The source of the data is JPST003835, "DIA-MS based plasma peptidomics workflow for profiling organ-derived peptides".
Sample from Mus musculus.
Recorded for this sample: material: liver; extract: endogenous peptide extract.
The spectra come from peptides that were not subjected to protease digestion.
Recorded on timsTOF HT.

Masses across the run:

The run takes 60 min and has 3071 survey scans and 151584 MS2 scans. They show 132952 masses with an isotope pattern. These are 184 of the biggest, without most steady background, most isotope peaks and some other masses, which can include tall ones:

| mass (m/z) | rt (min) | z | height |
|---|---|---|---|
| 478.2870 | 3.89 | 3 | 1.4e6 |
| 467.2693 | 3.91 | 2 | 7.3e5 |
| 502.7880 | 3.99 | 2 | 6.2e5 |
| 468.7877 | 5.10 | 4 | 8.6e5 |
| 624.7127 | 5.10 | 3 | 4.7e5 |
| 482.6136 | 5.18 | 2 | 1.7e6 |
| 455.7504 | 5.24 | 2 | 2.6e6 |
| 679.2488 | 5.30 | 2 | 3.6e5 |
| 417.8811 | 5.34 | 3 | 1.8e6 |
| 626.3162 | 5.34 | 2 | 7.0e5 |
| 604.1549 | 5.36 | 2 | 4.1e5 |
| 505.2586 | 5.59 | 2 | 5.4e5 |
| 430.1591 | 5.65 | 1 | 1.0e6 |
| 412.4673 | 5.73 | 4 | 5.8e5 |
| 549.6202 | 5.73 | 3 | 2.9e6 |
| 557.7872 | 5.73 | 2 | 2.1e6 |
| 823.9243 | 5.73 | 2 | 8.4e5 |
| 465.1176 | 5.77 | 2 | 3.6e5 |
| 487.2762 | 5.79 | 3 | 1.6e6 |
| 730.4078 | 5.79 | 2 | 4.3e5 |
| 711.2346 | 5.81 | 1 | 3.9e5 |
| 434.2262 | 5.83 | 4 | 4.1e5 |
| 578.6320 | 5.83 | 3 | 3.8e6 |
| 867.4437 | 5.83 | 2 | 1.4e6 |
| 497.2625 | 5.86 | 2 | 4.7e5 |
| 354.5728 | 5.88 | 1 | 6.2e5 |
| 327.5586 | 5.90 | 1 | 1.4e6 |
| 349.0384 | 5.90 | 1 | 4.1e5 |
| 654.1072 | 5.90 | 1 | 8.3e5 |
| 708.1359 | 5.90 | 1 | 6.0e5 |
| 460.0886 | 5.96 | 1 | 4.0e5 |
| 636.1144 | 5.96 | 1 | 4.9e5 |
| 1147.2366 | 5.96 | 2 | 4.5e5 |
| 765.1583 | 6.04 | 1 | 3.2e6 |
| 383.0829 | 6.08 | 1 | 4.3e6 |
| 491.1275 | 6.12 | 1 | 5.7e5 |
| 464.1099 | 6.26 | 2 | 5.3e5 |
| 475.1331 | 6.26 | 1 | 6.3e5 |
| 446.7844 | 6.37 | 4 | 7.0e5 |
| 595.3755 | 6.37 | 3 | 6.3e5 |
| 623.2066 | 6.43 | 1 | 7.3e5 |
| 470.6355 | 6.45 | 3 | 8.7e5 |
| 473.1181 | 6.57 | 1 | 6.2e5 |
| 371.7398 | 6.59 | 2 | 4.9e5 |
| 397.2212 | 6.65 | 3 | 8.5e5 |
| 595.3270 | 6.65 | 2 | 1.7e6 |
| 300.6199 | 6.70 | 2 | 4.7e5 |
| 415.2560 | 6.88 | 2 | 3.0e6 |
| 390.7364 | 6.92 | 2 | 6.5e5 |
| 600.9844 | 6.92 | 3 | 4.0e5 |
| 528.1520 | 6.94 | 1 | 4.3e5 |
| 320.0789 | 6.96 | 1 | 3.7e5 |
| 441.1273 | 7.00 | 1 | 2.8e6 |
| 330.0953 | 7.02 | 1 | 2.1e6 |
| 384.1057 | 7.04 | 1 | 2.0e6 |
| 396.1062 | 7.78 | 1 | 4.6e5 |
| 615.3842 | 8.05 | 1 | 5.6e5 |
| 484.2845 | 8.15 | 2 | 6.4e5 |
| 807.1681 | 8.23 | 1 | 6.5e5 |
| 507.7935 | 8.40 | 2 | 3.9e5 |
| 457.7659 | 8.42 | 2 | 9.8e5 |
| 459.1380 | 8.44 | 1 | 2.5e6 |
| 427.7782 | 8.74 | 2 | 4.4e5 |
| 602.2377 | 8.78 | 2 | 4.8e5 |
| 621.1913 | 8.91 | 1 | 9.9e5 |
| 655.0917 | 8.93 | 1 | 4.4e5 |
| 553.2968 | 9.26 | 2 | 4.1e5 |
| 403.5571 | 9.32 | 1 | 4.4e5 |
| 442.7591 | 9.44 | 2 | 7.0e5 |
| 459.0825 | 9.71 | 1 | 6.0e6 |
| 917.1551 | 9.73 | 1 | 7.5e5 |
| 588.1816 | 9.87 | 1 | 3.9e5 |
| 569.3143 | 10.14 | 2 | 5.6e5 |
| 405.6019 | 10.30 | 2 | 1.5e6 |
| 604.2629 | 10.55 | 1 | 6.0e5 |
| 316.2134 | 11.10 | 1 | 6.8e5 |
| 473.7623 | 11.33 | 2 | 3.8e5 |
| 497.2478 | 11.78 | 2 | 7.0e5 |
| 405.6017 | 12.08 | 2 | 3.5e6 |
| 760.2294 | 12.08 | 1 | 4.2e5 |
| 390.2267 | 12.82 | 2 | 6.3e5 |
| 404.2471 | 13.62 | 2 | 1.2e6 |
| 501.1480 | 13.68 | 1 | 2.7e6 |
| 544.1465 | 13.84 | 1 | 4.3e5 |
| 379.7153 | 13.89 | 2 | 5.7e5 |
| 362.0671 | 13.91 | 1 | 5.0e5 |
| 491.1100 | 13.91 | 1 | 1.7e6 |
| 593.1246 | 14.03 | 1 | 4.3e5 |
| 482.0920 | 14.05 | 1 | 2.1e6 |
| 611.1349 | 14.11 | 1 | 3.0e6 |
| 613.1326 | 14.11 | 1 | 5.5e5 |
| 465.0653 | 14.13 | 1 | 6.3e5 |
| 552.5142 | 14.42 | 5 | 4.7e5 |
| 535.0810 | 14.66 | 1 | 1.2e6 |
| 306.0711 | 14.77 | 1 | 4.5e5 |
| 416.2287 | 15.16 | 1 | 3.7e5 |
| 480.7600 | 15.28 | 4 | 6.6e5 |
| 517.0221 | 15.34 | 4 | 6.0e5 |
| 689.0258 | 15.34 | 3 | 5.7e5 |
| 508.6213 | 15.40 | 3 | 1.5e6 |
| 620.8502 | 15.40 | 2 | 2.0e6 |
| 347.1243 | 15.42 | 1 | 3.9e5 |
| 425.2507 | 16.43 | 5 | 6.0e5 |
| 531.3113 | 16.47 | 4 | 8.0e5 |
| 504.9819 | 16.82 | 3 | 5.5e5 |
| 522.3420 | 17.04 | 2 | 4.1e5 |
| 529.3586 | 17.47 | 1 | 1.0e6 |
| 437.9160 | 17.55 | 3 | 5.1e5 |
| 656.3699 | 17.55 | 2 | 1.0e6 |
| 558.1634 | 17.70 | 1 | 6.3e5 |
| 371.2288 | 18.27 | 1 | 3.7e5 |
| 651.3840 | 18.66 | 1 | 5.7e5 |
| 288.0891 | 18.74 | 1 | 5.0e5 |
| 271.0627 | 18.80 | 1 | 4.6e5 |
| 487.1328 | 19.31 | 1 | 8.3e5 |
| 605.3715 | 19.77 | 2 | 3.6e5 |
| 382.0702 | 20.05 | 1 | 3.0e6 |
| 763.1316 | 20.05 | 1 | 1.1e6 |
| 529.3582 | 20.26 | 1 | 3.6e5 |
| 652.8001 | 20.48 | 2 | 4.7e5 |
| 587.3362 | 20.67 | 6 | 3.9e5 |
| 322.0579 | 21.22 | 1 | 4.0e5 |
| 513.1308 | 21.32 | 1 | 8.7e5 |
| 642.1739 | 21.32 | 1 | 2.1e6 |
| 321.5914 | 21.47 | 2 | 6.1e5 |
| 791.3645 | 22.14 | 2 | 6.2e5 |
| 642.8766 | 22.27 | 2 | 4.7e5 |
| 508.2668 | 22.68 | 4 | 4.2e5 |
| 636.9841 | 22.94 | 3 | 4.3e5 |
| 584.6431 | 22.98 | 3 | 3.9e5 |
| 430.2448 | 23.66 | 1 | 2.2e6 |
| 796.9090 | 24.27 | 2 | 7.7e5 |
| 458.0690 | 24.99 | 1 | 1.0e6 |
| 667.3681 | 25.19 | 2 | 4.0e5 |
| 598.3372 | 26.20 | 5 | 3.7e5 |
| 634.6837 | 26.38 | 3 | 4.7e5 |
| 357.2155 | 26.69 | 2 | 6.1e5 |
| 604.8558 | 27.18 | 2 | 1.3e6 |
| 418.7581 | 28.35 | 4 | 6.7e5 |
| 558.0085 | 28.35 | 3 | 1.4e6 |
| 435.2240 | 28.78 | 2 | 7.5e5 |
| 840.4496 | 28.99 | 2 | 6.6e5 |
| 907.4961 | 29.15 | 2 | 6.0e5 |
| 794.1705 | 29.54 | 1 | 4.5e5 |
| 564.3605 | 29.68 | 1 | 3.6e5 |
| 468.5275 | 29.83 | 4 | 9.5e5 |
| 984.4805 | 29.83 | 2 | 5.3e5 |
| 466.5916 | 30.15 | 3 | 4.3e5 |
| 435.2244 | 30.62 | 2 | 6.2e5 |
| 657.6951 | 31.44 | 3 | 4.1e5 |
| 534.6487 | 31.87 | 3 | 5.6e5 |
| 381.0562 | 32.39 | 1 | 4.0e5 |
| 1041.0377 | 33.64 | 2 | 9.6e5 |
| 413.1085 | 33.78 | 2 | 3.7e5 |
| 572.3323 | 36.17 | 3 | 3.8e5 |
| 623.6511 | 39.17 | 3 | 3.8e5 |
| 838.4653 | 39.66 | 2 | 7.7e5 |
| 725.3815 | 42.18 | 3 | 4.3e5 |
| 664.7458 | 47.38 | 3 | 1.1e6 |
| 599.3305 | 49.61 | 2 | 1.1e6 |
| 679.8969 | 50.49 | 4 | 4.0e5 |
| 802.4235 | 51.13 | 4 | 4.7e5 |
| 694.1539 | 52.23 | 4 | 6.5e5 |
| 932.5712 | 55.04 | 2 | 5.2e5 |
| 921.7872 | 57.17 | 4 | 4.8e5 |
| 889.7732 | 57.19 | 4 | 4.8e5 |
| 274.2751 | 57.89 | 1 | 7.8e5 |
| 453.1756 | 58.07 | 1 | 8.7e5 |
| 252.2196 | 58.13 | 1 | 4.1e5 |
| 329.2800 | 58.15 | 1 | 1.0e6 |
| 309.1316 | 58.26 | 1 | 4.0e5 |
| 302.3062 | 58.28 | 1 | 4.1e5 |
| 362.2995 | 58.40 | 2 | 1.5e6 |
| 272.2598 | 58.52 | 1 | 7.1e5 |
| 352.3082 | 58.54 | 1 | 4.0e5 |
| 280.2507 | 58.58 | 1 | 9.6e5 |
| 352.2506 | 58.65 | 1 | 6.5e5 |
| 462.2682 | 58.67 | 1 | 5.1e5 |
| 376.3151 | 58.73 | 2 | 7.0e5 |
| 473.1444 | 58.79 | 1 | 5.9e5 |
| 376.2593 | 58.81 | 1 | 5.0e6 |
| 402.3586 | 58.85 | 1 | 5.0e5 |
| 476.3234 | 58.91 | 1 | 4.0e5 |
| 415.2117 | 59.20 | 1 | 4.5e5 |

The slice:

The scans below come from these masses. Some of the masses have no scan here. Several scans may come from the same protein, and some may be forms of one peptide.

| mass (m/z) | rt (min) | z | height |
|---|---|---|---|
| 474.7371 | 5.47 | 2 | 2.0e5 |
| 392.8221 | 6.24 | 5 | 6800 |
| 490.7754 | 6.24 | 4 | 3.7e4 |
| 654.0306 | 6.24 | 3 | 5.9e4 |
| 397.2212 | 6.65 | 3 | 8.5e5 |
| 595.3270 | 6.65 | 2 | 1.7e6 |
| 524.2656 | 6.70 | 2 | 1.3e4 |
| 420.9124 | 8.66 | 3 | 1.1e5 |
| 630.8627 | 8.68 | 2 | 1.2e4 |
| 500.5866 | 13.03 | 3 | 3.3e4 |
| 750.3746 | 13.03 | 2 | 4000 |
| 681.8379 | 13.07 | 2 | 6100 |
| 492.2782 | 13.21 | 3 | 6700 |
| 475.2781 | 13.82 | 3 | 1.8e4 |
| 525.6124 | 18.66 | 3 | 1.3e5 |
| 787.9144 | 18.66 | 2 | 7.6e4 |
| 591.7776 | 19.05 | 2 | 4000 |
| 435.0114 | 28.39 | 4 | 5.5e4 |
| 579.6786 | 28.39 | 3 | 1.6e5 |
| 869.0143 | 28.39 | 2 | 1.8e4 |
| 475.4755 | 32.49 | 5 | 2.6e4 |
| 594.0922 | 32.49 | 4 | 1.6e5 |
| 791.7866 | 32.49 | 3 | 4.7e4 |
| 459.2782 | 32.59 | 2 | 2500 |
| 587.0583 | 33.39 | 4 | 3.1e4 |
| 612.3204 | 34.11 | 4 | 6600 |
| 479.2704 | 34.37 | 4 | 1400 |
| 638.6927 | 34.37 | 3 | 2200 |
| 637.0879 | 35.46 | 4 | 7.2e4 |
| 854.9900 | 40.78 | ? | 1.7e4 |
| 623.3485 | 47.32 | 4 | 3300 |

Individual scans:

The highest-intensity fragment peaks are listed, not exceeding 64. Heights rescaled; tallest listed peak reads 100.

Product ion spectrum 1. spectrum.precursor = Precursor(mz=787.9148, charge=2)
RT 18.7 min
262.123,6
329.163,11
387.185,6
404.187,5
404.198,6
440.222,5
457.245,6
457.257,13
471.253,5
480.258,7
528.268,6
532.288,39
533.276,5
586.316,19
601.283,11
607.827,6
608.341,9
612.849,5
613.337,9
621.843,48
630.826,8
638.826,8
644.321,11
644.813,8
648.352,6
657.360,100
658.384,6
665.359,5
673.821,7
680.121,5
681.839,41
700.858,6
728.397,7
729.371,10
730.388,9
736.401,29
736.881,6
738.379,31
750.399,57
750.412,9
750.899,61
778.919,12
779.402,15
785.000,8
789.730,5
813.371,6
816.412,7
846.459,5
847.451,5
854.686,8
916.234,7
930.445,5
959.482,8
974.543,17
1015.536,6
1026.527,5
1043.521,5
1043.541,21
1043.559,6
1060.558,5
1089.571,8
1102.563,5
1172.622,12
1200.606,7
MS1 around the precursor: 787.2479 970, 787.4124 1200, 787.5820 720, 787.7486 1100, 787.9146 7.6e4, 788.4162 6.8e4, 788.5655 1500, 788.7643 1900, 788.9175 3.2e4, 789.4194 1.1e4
Explained peaks: 262.123 = y2, 404.198 = y4, 532.288 = y5, 846.459 = y8, 974.543 = y9, 1089.571 = y10, 681.839 = y13(2+), 738.379 = y14(2+), 601.283 = b6, 729.371 = b7, 816.412 = b8, 930.445 = b9, 1043.541 = b10, 586.316 = b11(2+), 621.843 = b12(2+), 657.360 = b13(2+), 750.399 = b14(2+), 1200.606 = y11-H2O, 1026.527 = b10-NH3, 648.352 = b13-H2O(2+), 778.919 = parent-H2O(2+), 779.402 = parent-NH3(2+), 329.163 = internal AAW, 457.257 = internal KAAW, 750.899 = b14(2+)+i
Proposed sequence: VLSGEDKSNIKAAWG
How sure: high, 99%
Close rivals: nothing close
Protein: Hemoglobin subunit alpha (Hba, P01942) (or a close relative)

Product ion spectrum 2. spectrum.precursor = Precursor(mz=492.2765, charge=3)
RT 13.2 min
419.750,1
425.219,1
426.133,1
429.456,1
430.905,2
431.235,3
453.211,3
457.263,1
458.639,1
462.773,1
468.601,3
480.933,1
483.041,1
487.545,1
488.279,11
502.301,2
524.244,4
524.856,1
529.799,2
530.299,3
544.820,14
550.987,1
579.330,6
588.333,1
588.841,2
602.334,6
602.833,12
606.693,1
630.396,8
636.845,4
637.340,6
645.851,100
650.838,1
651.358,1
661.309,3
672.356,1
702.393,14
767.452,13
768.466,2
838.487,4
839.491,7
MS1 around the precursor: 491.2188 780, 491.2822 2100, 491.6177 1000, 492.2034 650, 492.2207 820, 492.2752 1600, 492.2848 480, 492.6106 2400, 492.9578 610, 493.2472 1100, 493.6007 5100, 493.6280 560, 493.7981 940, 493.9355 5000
Explained peaks: 502.301 = y4, 630.396 = y5, 767.452 = y6, 838.487 = y7, 419.750 = y7(2+), 488.279 = y8(2+), 544.820 = y9(2+), 602.334 = y10(2+), 645.851 = y11(2+), 430.905 = y11(3+), 702.393 = y12(2+), 468.601 = y12(3+), 636.845 = y11-H2O(2+), 453.211 = internal SDLH
Proposed sequence: ALSDLHAHKLRVD
How sure: high, 99%
Close rivals: nothing close
Protein: Hemoglobin subunit alpha (Hba, P01942) (or a close relative)

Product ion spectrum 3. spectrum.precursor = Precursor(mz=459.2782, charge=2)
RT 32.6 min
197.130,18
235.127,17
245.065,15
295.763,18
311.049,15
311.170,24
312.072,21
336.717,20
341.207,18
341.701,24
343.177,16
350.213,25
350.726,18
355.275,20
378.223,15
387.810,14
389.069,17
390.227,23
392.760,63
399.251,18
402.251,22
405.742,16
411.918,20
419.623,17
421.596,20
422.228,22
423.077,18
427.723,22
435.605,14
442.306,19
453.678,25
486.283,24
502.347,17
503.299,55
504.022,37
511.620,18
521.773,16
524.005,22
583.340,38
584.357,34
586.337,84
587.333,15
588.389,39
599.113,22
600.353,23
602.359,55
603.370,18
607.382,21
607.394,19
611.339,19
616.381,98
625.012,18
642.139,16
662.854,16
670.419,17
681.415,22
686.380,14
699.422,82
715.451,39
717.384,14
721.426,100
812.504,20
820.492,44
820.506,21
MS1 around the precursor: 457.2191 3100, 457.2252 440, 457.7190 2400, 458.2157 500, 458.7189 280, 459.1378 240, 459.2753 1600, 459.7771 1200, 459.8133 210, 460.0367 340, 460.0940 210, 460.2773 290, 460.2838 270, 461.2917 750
Explained peaks: 607.382 = y5, 721.426 = y6, 820.492 = y7, 197.130 = b2, 311.170 = b3, 586.337 = b5, 699.422 = b6, 350.213 = b6(2+), 812.504 = b7, 442.306 = y4-H2O, 681.415 = b6-H2O, 341.207 = b6-H2O(2+), 341.701 = b6-NH3(2+), 503.299 = internal NFKL
Proposed sequence: PVNFKLLS
How sure: high, 99%
Close rivals: nothing close
Protein: Hemoglobin subunit alpha (Hba, P01942) (or a close relative)

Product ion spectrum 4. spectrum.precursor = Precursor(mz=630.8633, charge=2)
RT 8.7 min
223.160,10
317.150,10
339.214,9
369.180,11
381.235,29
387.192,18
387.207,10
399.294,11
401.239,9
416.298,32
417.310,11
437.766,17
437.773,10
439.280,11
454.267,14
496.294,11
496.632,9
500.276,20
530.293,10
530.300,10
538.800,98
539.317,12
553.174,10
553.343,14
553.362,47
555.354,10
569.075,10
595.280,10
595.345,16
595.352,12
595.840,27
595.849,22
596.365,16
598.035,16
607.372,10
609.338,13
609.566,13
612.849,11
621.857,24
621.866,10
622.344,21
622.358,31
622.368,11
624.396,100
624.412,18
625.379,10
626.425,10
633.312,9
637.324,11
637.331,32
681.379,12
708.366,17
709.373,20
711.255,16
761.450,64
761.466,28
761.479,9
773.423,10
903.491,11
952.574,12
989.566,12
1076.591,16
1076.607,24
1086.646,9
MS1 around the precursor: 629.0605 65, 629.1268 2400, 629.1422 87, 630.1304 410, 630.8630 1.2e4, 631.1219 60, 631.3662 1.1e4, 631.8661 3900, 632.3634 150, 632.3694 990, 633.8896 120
Compared with scan 2, this peptide measures about 214.10 Da lighter. Moved by the same mass, divided by the ion's charge: scan 2's y5 to 416.298 (y3 here), y6 to 553.362 (y4 here), y7 to 624.396 (y5 here), y8(2+) to 381.235 (y6(2+) here), y9(2+) to 437.773 (y7(2+) here).
Explained peaks: 416.298 = y3, 553.362 = y4, 624.396 = y5, 761.450 = y6, 381.235 = y6(2+), 437.773 = y7(2+), 989.566 = y8, 1076.591 = y9, 538.800 = y9(2+), 595.345 = y10(2+), 387.192 = b4, 500.276 = b5, 637.331 = b6, 708.366 = b7, 607.372 = y5-NH3, 530.293 = y9-NH3(2+), 369.180 = b4-H2O, 609.338 = a6, 621.857 = parent-H2O(2+), 622.344 = parent-NH3(2+), 595.849 = y10(2+)+i, 622.358 = parent-H2O(2+)+i
Proposed sequence: ALSDLHAHKLR
How sure: high, 99%
Close rivals: nothing close
Protein: Hemoglobin subunit alpha (Hba, P01942) (or a close relative)

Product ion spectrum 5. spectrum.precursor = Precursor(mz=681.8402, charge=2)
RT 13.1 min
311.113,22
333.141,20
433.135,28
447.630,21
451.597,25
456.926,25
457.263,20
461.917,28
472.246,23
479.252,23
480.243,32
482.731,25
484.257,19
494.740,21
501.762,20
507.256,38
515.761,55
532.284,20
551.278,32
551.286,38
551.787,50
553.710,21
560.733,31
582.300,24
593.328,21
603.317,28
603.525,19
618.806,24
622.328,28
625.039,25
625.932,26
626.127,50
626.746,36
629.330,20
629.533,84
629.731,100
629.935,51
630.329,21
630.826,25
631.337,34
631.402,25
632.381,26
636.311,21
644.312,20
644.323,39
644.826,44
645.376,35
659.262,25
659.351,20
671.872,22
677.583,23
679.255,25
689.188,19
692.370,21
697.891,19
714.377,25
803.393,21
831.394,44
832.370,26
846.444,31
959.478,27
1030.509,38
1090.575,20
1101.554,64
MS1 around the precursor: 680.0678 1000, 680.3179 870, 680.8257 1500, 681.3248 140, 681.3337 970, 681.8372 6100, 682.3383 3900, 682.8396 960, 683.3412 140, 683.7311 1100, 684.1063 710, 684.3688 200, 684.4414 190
Compared with scan 1, the neutral mass is about 212.15 Da lighter. Shared peaks include that scan's y5 and y8. Shifted by that mass, divided by the ion's charge: scan 1's b10 to 831.394 (b8 here), b11(2+) to 480.243 (b9(2+) here), b12(2+) to 515.761 (b10(2+) here), b13(2+) to 551.278 (b11(2+) here), b14(2+) to 644.323 (b12(2+) here).
Explained peaks: 532.284 = y5, 645.376 = y6, 846.444 = y8, 831.394 = b8, 959.478 = b9, 480.243 = b9(2+), 1030.509 = b10, 515.761 = b10(2+), 1101.554 = b11, 551.278 = b11(2+), 644.323 = b12(2+), 479.252 = y9-NH3(2+), 507.256 = b10-NH3(2+), 803.393 = a8, 644.826 = b12(2+)+i
Proposed sequence: SGEDKSNIKAAWG
How sure: high, 99%
Close rivals: nothing close
Protein: Hemoglobin subunit alpha (Hba, P01942) (or a close relative)

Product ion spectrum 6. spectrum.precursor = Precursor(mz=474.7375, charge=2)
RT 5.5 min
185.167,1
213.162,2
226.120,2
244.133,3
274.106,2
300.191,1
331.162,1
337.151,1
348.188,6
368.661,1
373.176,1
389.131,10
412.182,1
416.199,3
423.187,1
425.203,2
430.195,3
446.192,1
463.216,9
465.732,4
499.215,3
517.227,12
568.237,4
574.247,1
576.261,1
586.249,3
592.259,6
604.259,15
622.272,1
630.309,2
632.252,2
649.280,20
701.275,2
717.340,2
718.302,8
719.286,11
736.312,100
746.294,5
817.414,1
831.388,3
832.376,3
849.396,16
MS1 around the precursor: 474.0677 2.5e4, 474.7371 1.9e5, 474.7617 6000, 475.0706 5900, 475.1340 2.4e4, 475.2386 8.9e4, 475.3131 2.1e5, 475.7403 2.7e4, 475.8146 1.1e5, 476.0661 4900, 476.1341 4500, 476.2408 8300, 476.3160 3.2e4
Against scan 1, this peptide measures about 626.35 Da lighter. Moved by the same mass, divided by the ion's charge: scan 1's y9 to 348.188 (y3 here), y10 to 463.216 (y4 here), y13(2+) to 368.661 (y7(2+) here), y14(2+) to 425.203 (y8(2+) here).
Explained peaks: 348.188 = y3, 463.216 = y4, 592.259 = y5, 649.280 = y6, 736.312 = y7, 368.661 = y7(2+), 849.396 = y8, 425.203 = y8(2+), 213.162 = b2, 300.191 = b3, 331.162 = y3-NH3, 446.192 = y4-NH3, 574.247 = y5-H2O, 632.252 = y6-NH3, 718.302 = y7-H2O, 719.286 = y7-NH3, 831.388 = y8-H2O, 832.376 = y8-NH3, 416.199 = y8-H2O(2+), 185.167 = a2, 465.732 = parent-H2O(2+), 274.106 = internal SGE, 389.131 = internal SGED, 430.195 = internal GEDK
Proposed sequence: VLSGEDKSN
How sure: high, 99%
Close rivals: nothing close
Protein: Hemoglobin subunit alpha (Hba, P01942) (or a close relative)

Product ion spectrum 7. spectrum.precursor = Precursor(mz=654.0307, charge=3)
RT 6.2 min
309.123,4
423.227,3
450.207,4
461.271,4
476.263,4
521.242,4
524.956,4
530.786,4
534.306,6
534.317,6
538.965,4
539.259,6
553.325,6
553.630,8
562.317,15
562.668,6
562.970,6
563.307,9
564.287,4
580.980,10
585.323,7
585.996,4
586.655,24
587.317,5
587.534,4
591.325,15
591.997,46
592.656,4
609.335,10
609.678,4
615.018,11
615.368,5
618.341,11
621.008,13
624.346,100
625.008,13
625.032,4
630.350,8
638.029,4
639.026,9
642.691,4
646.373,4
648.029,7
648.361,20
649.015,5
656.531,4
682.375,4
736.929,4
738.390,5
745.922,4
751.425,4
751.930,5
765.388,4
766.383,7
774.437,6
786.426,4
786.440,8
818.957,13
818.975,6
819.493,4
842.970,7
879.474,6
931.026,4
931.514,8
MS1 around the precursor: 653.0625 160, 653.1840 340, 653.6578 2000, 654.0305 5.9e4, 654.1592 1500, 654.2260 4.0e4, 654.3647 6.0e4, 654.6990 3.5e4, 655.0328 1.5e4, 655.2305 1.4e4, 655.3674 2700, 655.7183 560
Explained peaks: 818.957 = y17(2+), 591.997 = y18(3+), 621.008 = y19(3+), 539.259 = b6, 766.383 = b8, 786.440 = b16(2+), 879.474 = b18(2+), 450.207 = b5-H2O, 521.242 = b6-H2O, 564.287 = b12-H2O(2+), 738.390 = a8, 648.029 = parent-H2O(3+), 648.361 = parent-NH3(3+)
Proposed sequence: VSHGSAQVKGHGKKVADALA
How sure: fairly high, 90%
Close rivals: nothing close
Protein: Hemoglobin subunit alpha (Hba, P01942) (or a close relative)

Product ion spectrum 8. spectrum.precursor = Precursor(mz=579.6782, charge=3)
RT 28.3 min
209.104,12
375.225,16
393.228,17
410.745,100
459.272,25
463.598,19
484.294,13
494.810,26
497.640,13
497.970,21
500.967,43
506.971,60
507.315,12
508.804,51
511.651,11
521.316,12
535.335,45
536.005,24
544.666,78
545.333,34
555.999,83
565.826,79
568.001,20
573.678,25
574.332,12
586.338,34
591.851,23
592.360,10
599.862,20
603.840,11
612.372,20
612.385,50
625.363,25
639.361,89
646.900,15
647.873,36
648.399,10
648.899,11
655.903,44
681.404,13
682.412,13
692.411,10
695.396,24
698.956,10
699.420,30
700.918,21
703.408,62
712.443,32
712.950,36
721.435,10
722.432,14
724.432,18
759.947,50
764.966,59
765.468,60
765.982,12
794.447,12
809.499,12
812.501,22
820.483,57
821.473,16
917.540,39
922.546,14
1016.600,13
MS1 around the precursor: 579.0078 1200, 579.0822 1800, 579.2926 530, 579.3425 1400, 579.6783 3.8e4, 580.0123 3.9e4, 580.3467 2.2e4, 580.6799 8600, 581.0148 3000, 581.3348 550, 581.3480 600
Relative to scan 3, this peptide measures about 819.47 Da heavier. Recurring here: that scan's y6. Moved by the same mass, divided by the ion's charge: that scan's b2 to 1016.600 (b9 here), b6(2+) to 759.947 (b13(2+) here).
Explained peaks: 721.435 = y6, 700.918 = y12(2+), 764.966 = y13(2+), 555.999 = y14(3+), 209.104 = b2, 820.483 = b7, 410.745 = b7(2+), 917.540 = b8, 459.272 = b8(2+), 1016.600 = b9, 508.804 = b9(2+), 565.826 = b10(2+), 639.361 = b11(2+), 703.408 = b12(2+), 759.947 = b13(2+), 692.411 = y12-NH3(2+), 573.678 = parent-H2O(3+), 586.338 = internal PVNFK, 699.420 = internal PVNFKL, 765.468 = y13(2+)+i
Proposed sequence: AHKLRVDPVNFKLLS
How sure: high, 99%
Close rivals: nothing close
Protein: Hemoglobin subunit alpha (Hba, P01942) (or a close relative)

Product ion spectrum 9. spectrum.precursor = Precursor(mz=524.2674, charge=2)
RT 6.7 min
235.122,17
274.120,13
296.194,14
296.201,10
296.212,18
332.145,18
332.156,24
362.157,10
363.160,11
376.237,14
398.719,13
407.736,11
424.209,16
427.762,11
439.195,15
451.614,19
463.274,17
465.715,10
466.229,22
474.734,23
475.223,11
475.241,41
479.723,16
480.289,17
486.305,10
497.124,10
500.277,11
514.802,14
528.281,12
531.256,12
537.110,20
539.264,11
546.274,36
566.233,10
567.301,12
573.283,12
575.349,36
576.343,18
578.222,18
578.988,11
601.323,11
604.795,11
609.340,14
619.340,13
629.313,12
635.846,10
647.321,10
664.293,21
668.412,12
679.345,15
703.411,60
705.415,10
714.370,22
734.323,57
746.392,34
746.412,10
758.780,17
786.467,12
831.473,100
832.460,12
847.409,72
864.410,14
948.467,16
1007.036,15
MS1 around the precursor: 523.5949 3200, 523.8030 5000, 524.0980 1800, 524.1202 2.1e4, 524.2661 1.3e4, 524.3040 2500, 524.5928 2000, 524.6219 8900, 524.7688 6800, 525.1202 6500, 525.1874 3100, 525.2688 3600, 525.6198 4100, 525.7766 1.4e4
Explained peaks: 439.195 = y4, 332.145 = y6(2+), 734.323 = y7, 847.409 = y8, 424.209 = y8(2+), 948.467 = y9, 474.734 = y9(2+), 609.340 = b6, 746.392 = b7, 296.194 = b3-H2O, 362.157 = internal SHH
Proposed sequence: VTLASHHPAD
How sure: high, 99%
Close rivals: nothing close
Protein: Hemoglobin subunit alpha (Hba, P01942) (or a close relative)

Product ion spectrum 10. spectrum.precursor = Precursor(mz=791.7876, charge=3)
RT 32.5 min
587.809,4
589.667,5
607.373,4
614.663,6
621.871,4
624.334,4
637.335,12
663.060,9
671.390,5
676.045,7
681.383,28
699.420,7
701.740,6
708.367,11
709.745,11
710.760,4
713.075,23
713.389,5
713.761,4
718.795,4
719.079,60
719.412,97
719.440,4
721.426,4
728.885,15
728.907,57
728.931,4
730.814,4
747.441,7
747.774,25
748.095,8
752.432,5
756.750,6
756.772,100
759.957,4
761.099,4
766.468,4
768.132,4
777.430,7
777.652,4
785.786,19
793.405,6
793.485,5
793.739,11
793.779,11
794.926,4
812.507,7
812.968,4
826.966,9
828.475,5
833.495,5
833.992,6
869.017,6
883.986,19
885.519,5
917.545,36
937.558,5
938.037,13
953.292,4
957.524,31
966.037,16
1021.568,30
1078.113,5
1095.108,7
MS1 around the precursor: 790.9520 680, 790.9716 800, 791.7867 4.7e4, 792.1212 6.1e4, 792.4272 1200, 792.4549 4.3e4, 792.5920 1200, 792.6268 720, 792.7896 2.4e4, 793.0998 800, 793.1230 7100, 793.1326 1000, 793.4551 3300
Compared with scan 8, this peptide measures about 636.33 Da heavier. The peaks in common include scan 8's y6. Shifted by that mass, divided by the ion's charge: scan 8's b7(2+) to 728.907 (b13(2+) here), b8(2+) to 777.430 (b14(2+) here), b9(2+) to 826.966 (b15(2+) here), b10(2+) to 883.986 (b16(2+) here), b11(2+) to 957.524 (b17(2+) here).
Explained peaks: 607.373 = y5, 721.426 = y6, 917.545 = y8, 833.495 = y14(2+), 869.017 = y15(2+), 937.558 = y16(2+), 1095.108 = y19(2+), 637.335 = b6, 708.367 = b7, 671.390 = b12(2+), 728.907 = b13(2+), 777.430 = b14(2+), 826.966 = b15(2+), 883.986 = b16(2+), 957.524 = b17(2+), 1021.568 = b18(2+), 1078.113 = b19(2+), 785.786 = parent-H2O(3+), 699.420 = internal PVNFKL, 833.992 = y14(2+)+i
Proposed sequence: ALSDLHAHKLRVDPVNFKLLS
How sure: high, 99%
Close rivals: nothing close
Protein: Hemoglobin subunit alpha (Hba, P01942) (or a close relative)

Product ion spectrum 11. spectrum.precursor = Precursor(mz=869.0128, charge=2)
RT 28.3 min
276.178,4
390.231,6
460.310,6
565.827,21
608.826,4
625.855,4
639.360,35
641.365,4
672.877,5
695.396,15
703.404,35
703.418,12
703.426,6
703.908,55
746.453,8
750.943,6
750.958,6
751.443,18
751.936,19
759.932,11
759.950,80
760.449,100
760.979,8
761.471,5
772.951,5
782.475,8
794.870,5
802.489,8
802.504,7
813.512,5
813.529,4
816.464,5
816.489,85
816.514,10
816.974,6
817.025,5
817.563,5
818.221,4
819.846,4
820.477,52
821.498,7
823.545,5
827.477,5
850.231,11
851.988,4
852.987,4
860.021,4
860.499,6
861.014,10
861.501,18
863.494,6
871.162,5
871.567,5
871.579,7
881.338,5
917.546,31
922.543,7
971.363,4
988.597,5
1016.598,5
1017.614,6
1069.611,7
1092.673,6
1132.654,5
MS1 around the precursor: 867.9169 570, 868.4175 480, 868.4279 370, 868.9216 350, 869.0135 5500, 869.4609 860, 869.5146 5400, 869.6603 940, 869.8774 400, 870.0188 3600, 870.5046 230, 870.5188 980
Same neutral mass as scan 8, in a different charge state and at about the same time. The peaks in common include scan 8's b7, b8, b9, b10(2+), b11(2+), b12(2+) and b13(2+).
Explained peaks: 460.310 = y4, 820.477 = b7, 917.546 = b8, 1016.598 = b9, 565.827 = b10(2+), 639.360 = b11(2+), 703.404 = b12(2+), 759.950 = b13(2+), 816.489 = b14(2+), 703.418 = y6-H2O, 802.489 = y7-H2O, 750.943 = b13-H2O(2+), 751.443 = b13-NH3(2+), 988.597 = a9, 860.021 = parent-H2O(2+), 860.499 = parent-NH3(2+), 703.908 = b12(2+)+i, 760.449 = b13(2+)+i
Proposed sequence: AHKLRVDPVNFKLLS
How sure: high, 99%
Close rivals: nothing close
Protein: Hemoglobin subunit alpha (Hba, P01942) (or a close relative)

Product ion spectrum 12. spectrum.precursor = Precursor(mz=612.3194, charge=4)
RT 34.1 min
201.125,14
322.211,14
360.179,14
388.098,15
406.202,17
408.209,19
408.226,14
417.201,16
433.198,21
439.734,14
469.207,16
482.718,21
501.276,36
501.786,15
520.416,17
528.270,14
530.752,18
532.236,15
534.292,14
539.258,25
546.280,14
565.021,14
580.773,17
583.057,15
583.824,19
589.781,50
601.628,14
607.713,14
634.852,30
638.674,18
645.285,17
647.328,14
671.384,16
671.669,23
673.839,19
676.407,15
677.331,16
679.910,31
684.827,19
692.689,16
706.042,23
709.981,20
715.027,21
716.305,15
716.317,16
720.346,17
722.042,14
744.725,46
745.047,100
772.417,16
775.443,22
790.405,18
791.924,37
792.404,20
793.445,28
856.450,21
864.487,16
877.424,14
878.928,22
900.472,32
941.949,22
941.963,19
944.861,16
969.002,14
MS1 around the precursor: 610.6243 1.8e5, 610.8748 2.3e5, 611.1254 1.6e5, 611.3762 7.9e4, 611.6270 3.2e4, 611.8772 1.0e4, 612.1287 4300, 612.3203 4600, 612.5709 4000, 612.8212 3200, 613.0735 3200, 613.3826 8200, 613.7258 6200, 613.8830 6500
Explained peaks: 793.445 = y7, 864.487 = y8, 501.276 = y9(2+), 634.852 = y12(2+), 900.472 = y17(2+), 969.002 = y18(2+), 744.725 = y21(3+), 647.328 = b6, 408.209 = b8(2+), 539.258 = b10(2+), 589.781 = b11(2+), 673.839 = b13(2+), 528.270 = b15(3+), 775.443 = y7-H2O, 580.773 = b11-H2O(2+), 433.198 = internal ASHH
Proposed sequence: TLASHHPADFTPAVHASLDKFLA
How sure: low, 45%
Close rivals: TLASHHPADFTPAVHASLDKFIA (low, 45%)
Mass alone cannot separate the I and L versions.
Protein: Hemoglobin subunit alpha (Hba, P01942) (or a close relative)

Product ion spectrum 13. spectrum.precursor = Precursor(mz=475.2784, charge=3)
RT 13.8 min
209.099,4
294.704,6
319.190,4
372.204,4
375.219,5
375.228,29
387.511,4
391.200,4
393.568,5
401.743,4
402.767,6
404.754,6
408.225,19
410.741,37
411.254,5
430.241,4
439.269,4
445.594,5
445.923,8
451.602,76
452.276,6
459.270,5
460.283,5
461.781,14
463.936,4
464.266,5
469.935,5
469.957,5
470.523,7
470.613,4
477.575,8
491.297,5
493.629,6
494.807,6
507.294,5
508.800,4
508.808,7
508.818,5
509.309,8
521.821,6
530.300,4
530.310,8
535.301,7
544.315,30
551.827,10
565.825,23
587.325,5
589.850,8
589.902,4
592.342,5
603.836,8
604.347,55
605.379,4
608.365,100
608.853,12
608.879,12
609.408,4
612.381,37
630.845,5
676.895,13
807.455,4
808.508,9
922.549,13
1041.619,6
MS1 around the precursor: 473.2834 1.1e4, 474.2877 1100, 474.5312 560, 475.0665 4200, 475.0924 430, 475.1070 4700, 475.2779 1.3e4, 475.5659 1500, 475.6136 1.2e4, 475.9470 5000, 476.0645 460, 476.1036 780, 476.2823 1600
Compared with scan 8, the neutral mass is about 313.20 Da lighter. Shared peaks include scan 8's b7(2+), b8(2+), b9(2+) and b10(2+). Moved by the same mass, divided by the ion's charge: that scan's y6 to 408.225 (y3 here), y12(2+) to 544.315 (y9(2+) here), y13(2+) to 608.365 (y10(2+) here), y14(3+) to 451.602 (y11(3+) here).
Explained peaks: 408.225 = y3, 507.294 = y4, 604.347 = y5, 544.315 = y9(2+), 608.365 = y10(2+), 676.895 = y11(2+), 451.602 = y11(3+), 410.741 = b7(2+), 459.270 = b8(2+), 508.800 = b9(2+), 565.825 = b10(2+), 391.200 = y3-NH3, 587.325 = y5-NH3, 319.190 = b3-H2O, 401.743 = b7-H2O(2+), 630.845 = b11-NH3(2+)
Proposed sequence: AHKLRVDPVNFK
How sure: high, 99%
Close rivals: nothing close
Protein: Hemoglobin subunit alpha (Hba, P01942) (or a close relative)

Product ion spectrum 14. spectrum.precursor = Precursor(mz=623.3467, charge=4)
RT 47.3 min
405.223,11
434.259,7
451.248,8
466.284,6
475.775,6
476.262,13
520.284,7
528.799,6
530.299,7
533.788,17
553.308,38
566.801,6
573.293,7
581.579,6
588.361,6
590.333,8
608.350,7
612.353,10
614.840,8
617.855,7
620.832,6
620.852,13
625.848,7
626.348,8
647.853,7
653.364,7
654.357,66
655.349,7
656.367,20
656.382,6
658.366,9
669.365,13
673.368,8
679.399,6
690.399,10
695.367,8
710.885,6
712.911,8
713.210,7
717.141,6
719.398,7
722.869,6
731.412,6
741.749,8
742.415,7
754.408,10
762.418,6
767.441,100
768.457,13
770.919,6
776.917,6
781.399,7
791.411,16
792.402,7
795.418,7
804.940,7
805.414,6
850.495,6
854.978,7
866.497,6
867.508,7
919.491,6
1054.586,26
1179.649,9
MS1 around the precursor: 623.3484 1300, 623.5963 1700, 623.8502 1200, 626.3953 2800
Explained peaks: 466.284 = y3, 553.308 = y4, 654.357 = y5, 767.441 = y6, 866.497 = y7, 1054.586 = y9, 620.852 = y11(2+), 656.367 = y12(2+), 712.911 = y13(2+), 850.495 = y15(2+), 741.749 = y20(3+), 405.223 = b4, 476.262 = b5, 791.411 = b8, 919.491 = b9, 533.788 = b10(2+), 1179.649 = b11, 590.333 = b11(2+), 625.848 = b12(2+), 669.365 = b13(2+), 762.418 = b15(2+), 475.775 = y8-NH3(2+), 647.853 = y12-NH3(2+), 658.366 = b7-H2O, 451.248 = b9-H2O(2+), 626.348 = b12(2+)+i
Proposed sequence: PAVHASLDKFLASVSTVLTSKYR
How sure: low, 50%
Close rivals: PAVHASLDKFIASVSTVLTSKYR (low, 50%)
Mass alone cannot separate the I and L versions.
Protein: Hemoglobin subunit alpha (Hba, P01942) (or a close relative)

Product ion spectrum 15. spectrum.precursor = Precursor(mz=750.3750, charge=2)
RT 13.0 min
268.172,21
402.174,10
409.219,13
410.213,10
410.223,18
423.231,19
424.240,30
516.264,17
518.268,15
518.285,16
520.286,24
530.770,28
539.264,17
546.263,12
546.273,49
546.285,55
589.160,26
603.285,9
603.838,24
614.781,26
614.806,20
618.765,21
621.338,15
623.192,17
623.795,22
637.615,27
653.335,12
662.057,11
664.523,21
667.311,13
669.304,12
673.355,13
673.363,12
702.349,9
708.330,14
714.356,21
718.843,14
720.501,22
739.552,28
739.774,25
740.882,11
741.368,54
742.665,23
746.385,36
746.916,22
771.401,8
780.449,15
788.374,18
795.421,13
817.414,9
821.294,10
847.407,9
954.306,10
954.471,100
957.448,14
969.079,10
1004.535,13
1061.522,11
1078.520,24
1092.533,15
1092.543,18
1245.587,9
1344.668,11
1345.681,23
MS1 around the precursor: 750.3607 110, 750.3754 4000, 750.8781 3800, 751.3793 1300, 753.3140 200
Explained peaks: 423.231 = y4, 954.471 = y9, 546.263 = y10(2+), 614.806 = y11(2+), 409.219 = b4, 546.273 = b5, 714.356 = b7, 539.264 = b10(2+), 1245.587 = b12, 1344.668 = b13, 653.335 = y6-H2O, 741.368 = parent-H2O(2+)
Proposed sequence: LASHHPADFTPAVH
How sure: high, 99%
Close rivals: nothing close
Protein: Hemoglobin subunit alpha (Hba, P01942) (or a close relative)

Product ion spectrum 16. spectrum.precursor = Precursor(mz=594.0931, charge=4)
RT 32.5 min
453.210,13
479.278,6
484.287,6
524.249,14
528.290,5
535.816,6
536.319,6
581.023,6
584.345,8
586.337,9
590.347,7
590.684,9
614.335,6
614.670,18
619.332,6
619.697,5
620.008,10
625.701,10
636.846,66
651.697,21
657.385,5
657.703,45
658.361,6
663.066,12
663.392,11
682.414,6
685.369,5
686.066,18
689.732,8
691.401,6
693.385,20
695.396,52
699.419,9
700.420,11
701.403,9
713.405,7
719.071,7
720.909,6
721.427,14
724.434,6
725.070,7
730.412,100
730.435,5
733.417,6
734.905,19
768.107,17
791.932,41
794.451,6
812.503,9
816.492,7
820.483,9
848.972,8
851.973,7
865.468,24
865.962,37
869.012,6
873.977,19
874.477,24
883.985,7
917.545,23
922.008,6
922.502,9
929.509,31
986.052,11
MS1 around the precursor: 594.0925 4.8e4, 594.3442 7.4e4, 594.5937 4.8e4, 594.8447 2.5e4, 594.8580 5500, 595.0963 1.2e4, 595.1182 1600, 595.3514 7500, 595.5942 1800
The same neutral mass as scan 10, in a different charge state and at about the same time. Shared peaks include scan 10's b16(2+), y6, y8 and y15(2+).
Explained peaks: 721.427 = y6, 820.483 = y7, 917.545 = y8, 869.012 = y15(2+), 663.066 = y17(3+), 701.403 = y18(3+), 730.412 = y19(3+), 768.107 = y20(3+), 883.985 = b16(2+), 719.071 = b19(3+), 590.347 = y5-NH3, 453.210 = internal SDLH, 484.287 = internal LRVD, 586.337 = internal PVNFK, 699.419 = internal PVNFKL
Proposed sequence: ALSDLHAHKLRVDPVNFKLLS
How sure: high, 99%
Close rivals: nothing close
Protein: Hemoglobin subunit alpha (Hba, P01942) (or a close relative)

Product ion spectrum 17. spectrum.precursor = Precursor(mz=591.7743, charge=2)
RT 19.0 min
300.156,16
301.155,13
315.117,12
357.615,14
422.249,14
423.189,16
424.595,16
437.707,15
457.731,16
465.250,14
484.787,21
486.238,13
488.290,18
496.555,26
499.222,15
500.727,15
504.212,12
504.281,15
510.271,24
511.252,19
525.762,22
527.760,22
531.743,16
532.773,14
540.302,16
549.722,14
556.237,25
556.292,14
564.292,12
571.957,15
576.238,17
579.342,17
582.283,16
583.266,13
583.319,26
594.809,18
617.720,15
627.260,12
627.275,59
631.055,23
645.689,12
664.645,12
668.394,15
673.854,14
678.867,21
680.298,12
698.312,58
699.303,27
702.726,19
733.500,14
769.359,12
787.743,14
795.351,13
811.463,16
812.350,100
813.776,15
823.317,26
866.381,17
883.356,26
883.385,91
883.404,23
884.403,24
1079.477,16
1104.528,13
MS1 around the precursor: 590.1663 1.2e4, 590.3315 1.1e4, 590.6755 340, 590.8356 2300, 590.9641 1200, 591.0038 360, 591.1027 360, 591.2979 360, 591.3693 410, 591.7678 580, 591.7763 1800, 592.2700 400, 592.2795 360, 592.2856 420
Explained peaks: 556.237 = y5, 627.275 = y6, 698.312 = y7, 812.350 = y8, 883.385 = y9, 300.156 = b3, 680.298 = y7-H2O, 583.266 = parent-NH3(2+)
Proposed sequence: DALANAAGHLDD
How sure: high, 99%
Close rivals: nothing close
Protein: a variant or close relative of Hemoglobin subunit alpha (Hba, P01942)

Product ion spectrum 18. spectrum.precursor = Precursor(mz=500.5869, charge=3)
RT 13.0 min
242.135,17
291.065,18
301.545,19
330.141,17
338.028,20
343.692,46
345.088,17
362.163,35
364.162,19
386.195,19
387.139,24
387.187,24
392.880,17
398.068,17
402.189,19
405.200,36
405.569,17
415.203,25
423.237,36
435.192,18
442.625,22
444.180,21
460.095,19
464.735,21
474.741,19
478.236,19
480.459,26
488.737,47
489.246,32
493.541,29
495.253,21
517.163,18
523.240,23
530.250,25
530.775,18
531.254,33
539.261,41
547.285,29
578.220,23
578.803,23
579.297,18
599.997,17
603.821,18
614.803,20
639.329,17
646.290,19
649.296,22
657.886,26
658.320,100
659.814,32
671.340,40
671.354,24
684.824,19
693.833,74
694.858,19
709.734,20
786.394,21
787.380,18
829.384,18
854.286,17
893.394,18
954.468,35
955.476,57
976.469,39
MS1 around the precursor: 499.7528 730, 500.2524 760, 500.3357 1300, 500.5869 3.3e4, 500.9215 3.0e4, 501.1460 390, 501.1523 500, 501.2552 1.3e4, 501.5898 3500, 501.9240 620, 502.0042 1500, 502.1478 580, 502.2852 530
The same neutral mass as scan 15, at another charge and at about the same time. Recurring here: scan 15's b10(2+), y4, y9 and y11(2+).
Explained peaks: 423.237 = y4, 671.354 = y6, 954.468 = y9, 614.803 = y11(2+), 658.320 = y12(2+), 693.833 = y13(2+), 415.203 = b8(2+), 976.469 = b9, 488.737 = b9(2+), 539.261 = b10(2+), 684.824 = y13-H2O(2+), 530.250 = b10-H2O(2+), 435.192 = internal ADFT
Proposed sequence: LASHHPADFTPAVH
How sure: high, 99%
Close rivals: nothing close
Protein: Hemoglobin subunit alpha (Hba, P01942) (or a close relative)

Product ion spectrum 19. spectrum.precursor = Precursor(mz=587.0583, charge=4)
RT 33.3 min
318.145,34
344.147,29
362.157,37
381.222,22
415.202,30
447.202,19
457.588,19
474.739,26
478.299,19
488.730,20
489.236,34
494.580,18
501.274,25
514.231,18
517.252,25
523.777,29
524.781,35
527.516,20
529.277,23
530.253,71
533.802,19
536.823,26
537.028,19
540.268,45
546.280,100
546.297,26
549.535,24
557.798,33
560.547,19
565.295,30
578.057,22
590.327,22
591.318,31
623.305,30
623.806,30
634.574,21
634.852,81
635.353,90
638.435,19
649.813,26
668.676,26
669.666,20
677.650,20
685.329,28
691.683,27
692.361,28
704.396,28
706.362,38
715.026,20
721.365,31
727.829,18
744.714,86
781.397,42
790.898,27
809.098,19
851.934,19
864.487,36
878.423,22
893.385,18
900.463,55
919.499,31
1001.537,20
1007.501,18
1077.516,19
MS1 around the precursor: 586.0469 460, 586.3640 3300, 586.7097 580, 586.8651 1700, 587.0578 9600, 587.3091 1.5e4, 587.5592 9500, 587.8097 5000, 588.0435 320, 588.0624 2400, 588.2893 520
Explained peaks: 478.299 = y4, 864.487 = y8, 1001.537 = y9, 501.274 = y9(2+), 634.852 = y12(2+), 851.934 = y16(2+), 900.463 = y17(2+), 744.714 = y21(3+), 546.280 = b5, 415.202 = b8(2+), 488.730 = b9(2+), 1077.516 = b10, 623.305 = b12(2+), 494.580 = b14(3+), 715.026 = b20(3+), 530.253 = b10-H2O(2+), 344.147 = internal SHH-H2O, 362.157 = internal SHH, 623.806 = b12(2+)+i, 635.353 = y12(2+)+i
Proposed sequence: LASHHPADFTPAVHASLDKFLA
How sure: low, 50%
Close rivals: LASHHPADFTPAVHASLDKFIA (low, 50%)
Mass alone cannot separate the I and L versions.
Protein: Hemoglobin subunit alpha (Hba, P01942) (or a close relative)

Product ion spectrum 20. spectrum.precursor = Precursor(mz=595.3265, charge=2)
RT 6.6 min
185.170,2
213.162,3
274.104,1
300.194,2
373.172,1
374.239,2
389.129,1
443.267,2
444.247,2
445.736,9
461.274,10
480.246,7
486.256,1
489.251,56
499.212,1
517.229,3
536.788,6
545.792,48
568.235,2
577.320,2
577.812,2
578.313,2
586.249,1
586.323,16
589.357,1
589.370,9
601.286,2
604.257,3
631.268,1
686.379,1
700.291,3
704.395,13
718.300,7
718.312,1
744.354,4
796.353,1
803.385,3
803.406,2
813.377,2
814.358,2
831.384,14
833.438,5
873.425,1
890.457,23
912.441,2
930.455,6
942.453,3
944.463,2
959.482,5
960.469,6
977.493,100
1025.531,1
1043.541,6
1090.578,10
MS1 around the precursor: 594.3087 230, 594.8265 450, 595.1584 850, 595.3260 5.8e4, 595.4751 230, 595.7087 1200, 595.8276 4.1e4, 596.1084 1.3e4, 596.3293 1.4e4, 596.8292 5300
Compared with scan 6, this peptide measures about 241.18 Da heavier. Shared peaks include scan 6's b2 and b3. Moved by the same mass: that scan's y3 to 589.370 (y5 here), y4 to 704.395 (y6 here), y5 to 833.438 (y7 here), y6 to 890.457 (y8 here), y7 to 977.493 (y9 here).
Explained peaks: 374.239 = y3, 461.274 = y4, 589.370 = y5, 704.395 = y6, 833.438 = y7, 890.457 = y8, 445.736 = y8(2+), 977.493 = y9, 489.251 = y9(2+), 1090.578 = y10, 545.792 = y10(2+), 213.162 = b2, 300.194 = b3, 486.256 = b5, 601.286 = b6, 930.455 = b9, 1043.541 = b10, 443.267 = y4-H2O, 444.247 = y4-NH3, 686.379 = y6-H2O, 959.482 = y9-H2O, 960.469 = y9-NH3, 480.246 = y9-H2O(2+), 536.788 = y10-H2O(2+), 912.441 = b9-H2O, 1025.531 = b10-H2O, 586.323 = parent-H2O(2+), 274.104 = internal SGE, 373.172 = internal EDK, 389.129 = internal SGED
Proposed sequence: VLSGEDKSNIK
How sure: high, 99%
Close rivals: nothing close
Protein: Hemoglobin subunit alpha (Hba, P01942) (or a close relative)

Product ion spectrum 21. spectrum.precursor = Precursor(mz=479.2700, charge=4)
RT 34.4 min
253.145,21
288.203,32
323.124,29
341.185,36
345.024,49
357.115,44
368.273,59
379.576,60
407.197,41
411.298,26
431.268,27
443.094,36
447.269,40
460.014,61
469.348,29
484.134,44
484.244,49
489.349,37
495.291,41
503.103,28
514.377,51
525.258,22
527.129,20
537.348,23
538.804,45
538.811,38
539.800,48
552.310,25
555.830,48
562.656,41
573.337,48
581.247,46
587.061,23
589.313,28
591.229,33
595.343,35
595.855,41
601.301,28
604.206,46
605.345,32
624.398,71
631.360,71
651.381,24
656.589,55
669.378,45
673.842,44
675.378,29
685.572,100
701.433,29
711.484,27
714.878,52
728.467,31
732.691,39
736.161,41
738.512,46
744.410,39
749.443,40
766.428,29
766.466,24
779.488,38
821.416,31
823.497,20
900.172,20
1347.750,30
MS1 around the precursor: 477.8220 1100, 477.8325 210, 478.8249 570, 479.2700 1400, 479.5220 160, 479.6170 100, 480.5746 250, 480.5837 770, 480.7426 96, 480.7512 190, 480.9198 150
Compared with scan 4, the neutral mass is about 653.34 Da heavier. Recurring here: scan 4's y5, y9(2+) and y10(2+).
Explained peaks: 288.203 = y2, 624.398 = y5, 495.291 = y8(2+), 538.804 = y9(2+), 595.343 = y10(2+), 1347.750 = y12, 766.428 = y14(2+), 562.656 = y16(3+)
Proposed sequence: DLPGALSALSDLHAHKLR
How sure: fairly high, 90%
Close rivals: nothing close
Protein: Hemoglobin subunit alpha (Hba, P01942) (or a close relative)

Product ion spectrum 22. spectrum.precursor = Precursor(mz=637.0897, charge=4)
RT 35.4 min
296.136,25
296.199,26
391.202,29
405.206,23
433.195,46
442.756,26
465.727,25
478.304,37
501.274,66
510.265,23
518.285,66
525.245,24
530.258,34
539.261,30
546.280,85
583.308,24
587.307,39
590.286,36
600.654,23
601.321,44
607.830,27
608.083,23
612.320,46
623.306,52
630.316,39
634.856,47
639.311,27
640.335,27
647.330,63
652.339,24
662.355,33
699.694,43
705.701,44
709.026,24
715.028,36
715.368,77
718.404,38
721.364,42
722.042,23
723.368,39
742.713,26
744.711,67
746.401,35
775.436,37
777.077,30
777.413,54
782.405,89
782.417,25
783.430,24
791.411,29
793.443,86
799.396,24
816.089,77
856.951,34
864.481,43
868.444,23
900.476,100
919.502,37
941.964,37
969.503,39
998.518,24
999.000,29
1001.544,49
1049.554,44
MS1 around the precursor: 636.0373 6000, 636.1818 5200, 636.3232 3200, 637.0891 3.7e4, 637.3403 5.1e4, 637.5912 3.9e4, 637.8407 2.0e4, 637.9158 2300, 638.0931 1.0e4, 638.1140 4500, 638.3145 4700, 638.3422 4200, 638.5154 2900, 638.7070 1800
Explained peaks: 478.304 = y4, 793.443 = y7, 864.481 = y8, 1001.544 = y9, 501.274 = y9(2+), 634.856 = y12(2+), 900.476 = y17(2+), 600.654 = y17(3+), 744.711 = y21(3+), 782.405 = y22(3+), 816.089 = y23(3+), 612.320 = y23(4+), 746.401 = b7, 639.311 = b12(2+), 723.368 = b14(2+), 775.436 = y7-H2O, 296.199 = b3-H2O, 630.316 = b12-H2O(2+), 718.404 = a7, 296.136 = internal ASH, 433.195 = internal ASHH
Proposed sequence: VTLASHHPADFTPAVHASLDKFLA
How sure: low, 45%
Close rivals: VTLASHHPADFTPAVHASLDKFIA (low, 45%)
Mass alone cannot separate the I and L versions.
Protein: Hemoglobin subunit alpha (Hba, P01942) (or a close relative)

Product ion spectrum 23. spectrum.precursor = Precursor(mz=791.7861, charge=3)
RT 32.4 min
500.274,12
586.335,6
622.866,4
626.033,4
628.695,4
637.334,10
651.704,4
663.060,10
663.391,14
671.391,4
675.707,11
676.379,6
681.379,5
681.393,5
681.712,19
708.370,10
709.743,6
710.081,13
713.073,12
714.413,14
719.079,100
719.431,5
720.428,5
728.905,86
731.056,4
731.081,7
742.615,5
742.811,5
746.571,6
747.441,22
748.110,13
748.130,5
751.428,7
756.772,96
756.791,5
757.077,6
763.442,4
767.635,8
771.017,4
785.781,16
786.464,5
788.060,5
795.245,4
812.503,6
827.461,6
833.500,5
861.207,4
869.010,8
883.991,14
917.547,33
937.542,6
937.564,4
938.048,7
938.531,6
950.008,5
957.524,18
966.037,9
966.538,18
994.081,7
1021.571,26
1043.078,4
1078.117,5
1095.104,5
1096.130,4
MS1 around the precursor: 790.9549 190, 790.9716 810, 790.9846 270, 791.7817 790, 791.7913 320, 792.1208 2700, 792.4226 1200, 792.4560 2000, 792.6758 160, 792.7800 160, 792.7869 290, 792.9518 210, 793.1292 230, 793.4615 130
The same precursor as scan 10 and at about the same time. Recurring here: scan 10's b17(2+), b18(2+), b19(2+), y8, y14(2+), y15(2+), y16(2+) and y19(2+).
Explained peaks: 917.547 = y8, 833.500 = y14(2+), 869.010 = y15(2+), 937.542 = y16(2+), 994.081 = y17(2+), 1095.104 = y19(2+), 500.274 = b5, 637.334 = b6, 708.370 = b7, 671.391 = b12(2+), 728.905 = b13(2+), 883.991 = b16(2+), 957.524 = b17(2+), 1021.571 = b18(2+), 1078.117 = b19(2+), 1043.078 = y18-NH3(2+), 785.781 = parent-H2O(3+), 586.335 = internal PVNFK, 938.048 = y16(2+)+i
Proposed sequence: ALSDLHAHKLRVDPVNFKLLS
How sure: high, 99%
Close rivals: nothing close
Protein: Hemoglobin subunit alpha (Hba, P01942) (or a close relative)

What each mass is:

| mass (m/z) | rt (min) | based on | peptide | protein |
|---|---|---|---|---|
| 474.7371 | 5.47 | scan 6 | VLSGEDKSN | Hba (or a close relative) |
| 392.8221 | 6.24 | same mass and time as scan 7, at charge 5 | VSHGSAQVKGHGKKVADALA | Hba (or a close relative) |
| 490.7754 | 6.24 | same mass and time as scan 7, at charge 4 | VSHGSAQVKGHGKKVADALA | Hba (or a close relative) |
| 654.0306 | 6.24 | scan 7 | VSHGSAQVKGHGKKVADALA | Hba (or a close relative) |
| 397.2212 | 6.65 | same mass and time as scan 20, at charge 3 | VLSGEDKSNIK | Hba (or a close relative) |
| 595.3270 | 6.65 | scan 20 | VLSGEDKSNIK | Hba (or a close relative) |
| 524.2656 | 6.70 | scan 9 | VTLASHHPAD | Hba (or a close relative) |
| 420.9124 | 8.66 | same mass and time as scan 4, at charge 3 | ALSDLHAHKLR | Hba (or a close relative) |
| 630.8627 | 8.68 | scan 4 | ALSDLHAHKLR | Hba (or a close relative) |
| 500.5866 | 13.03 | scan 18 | LASHHPADFTPAVH | Hba (or a close relative) |
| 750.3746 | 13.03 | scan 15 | LASHHPADFTPAVH | Hba (or a close relative) |
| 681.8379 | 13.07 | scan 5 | SGEDKSNIKAAWG | Hba (or a close relative) |
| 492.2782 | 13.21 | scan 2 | ALSDLHAHKLRVD | Hba (or a close relative) |
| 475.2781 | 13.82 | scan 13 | AHKLRVDPVNFK | Hba (or a close relative) |
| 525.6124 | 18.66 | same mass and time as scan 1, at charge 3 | VLSGEDKSNIKAAWG | Hba (or a close relative) |
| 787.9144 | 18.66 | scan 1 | VLSGEDKSNIKAAWG | Hba (or a close relative) |
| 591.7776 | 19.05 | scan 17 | DALANAAGHLDD | a variant or close relative of Hba |
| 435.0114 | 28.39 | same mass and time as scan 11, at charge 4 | AHKLRVDPVNFKLLS | Hba (or a close relative) |
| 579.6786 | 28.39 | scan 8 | AHKLRVDPVNFKLLS | Hba (or a close relative) |
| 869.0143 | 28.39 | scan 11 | AHKLRVDPVNFKLLS | Hba (or a close relative) |
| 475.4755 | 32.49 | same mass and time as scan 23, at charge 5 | ALSDLHAHKLRVDPVNFKLLS | Hba (or a close relative) |
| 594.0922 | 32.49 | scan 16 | ALSDLHAHKLRVDPVNFKLLS | Hba (or a close relative) |
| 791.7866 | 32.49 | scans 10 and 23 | ALSDLHAHKLRVDPVNFKLLS | Hba (or a close relative) |
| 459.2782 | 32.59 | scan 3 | PVNFKLLS | Hba (or a close relative) |
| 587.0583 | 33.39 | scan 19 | LASHHPADFTPAVHASLDKFLA (I or L uncertain) | Hba (or a close relative) |
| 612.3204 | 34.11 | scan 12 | TLASHHPADFTPAVHASLDKFLA (I or L uncertain) | Hba (or a close relative) |
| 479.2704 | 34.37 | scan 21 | DLPGALSALSDLHAHKLR | Hba (or a close relative) |
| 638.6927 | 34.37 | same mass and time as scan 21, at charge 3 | DLPGALSALSDLHAHKLR | Hba (or a close relative) |
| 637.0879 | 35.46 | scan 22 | VTLASHHPADFTPAVHASLDKFLA (I or L uncertain) | Hba (or a close relative) |
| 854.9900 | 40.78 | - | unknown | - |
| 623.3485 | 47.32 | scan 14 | PAVHASLDKFLASVSTVLTSKYR (I or L uncertain) | Hba (or a close relative) |

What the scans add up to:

- Scans 1, 2, 3, 4, 5, 6, 7, 8, 9, 10, 11, 12, 13, 14, 15, 16, 17, 18, 19, 20, 21, 22 and 23: 19 peptides of Hemoglobin subunit alpha (Hba, P01942) or of its close relatives.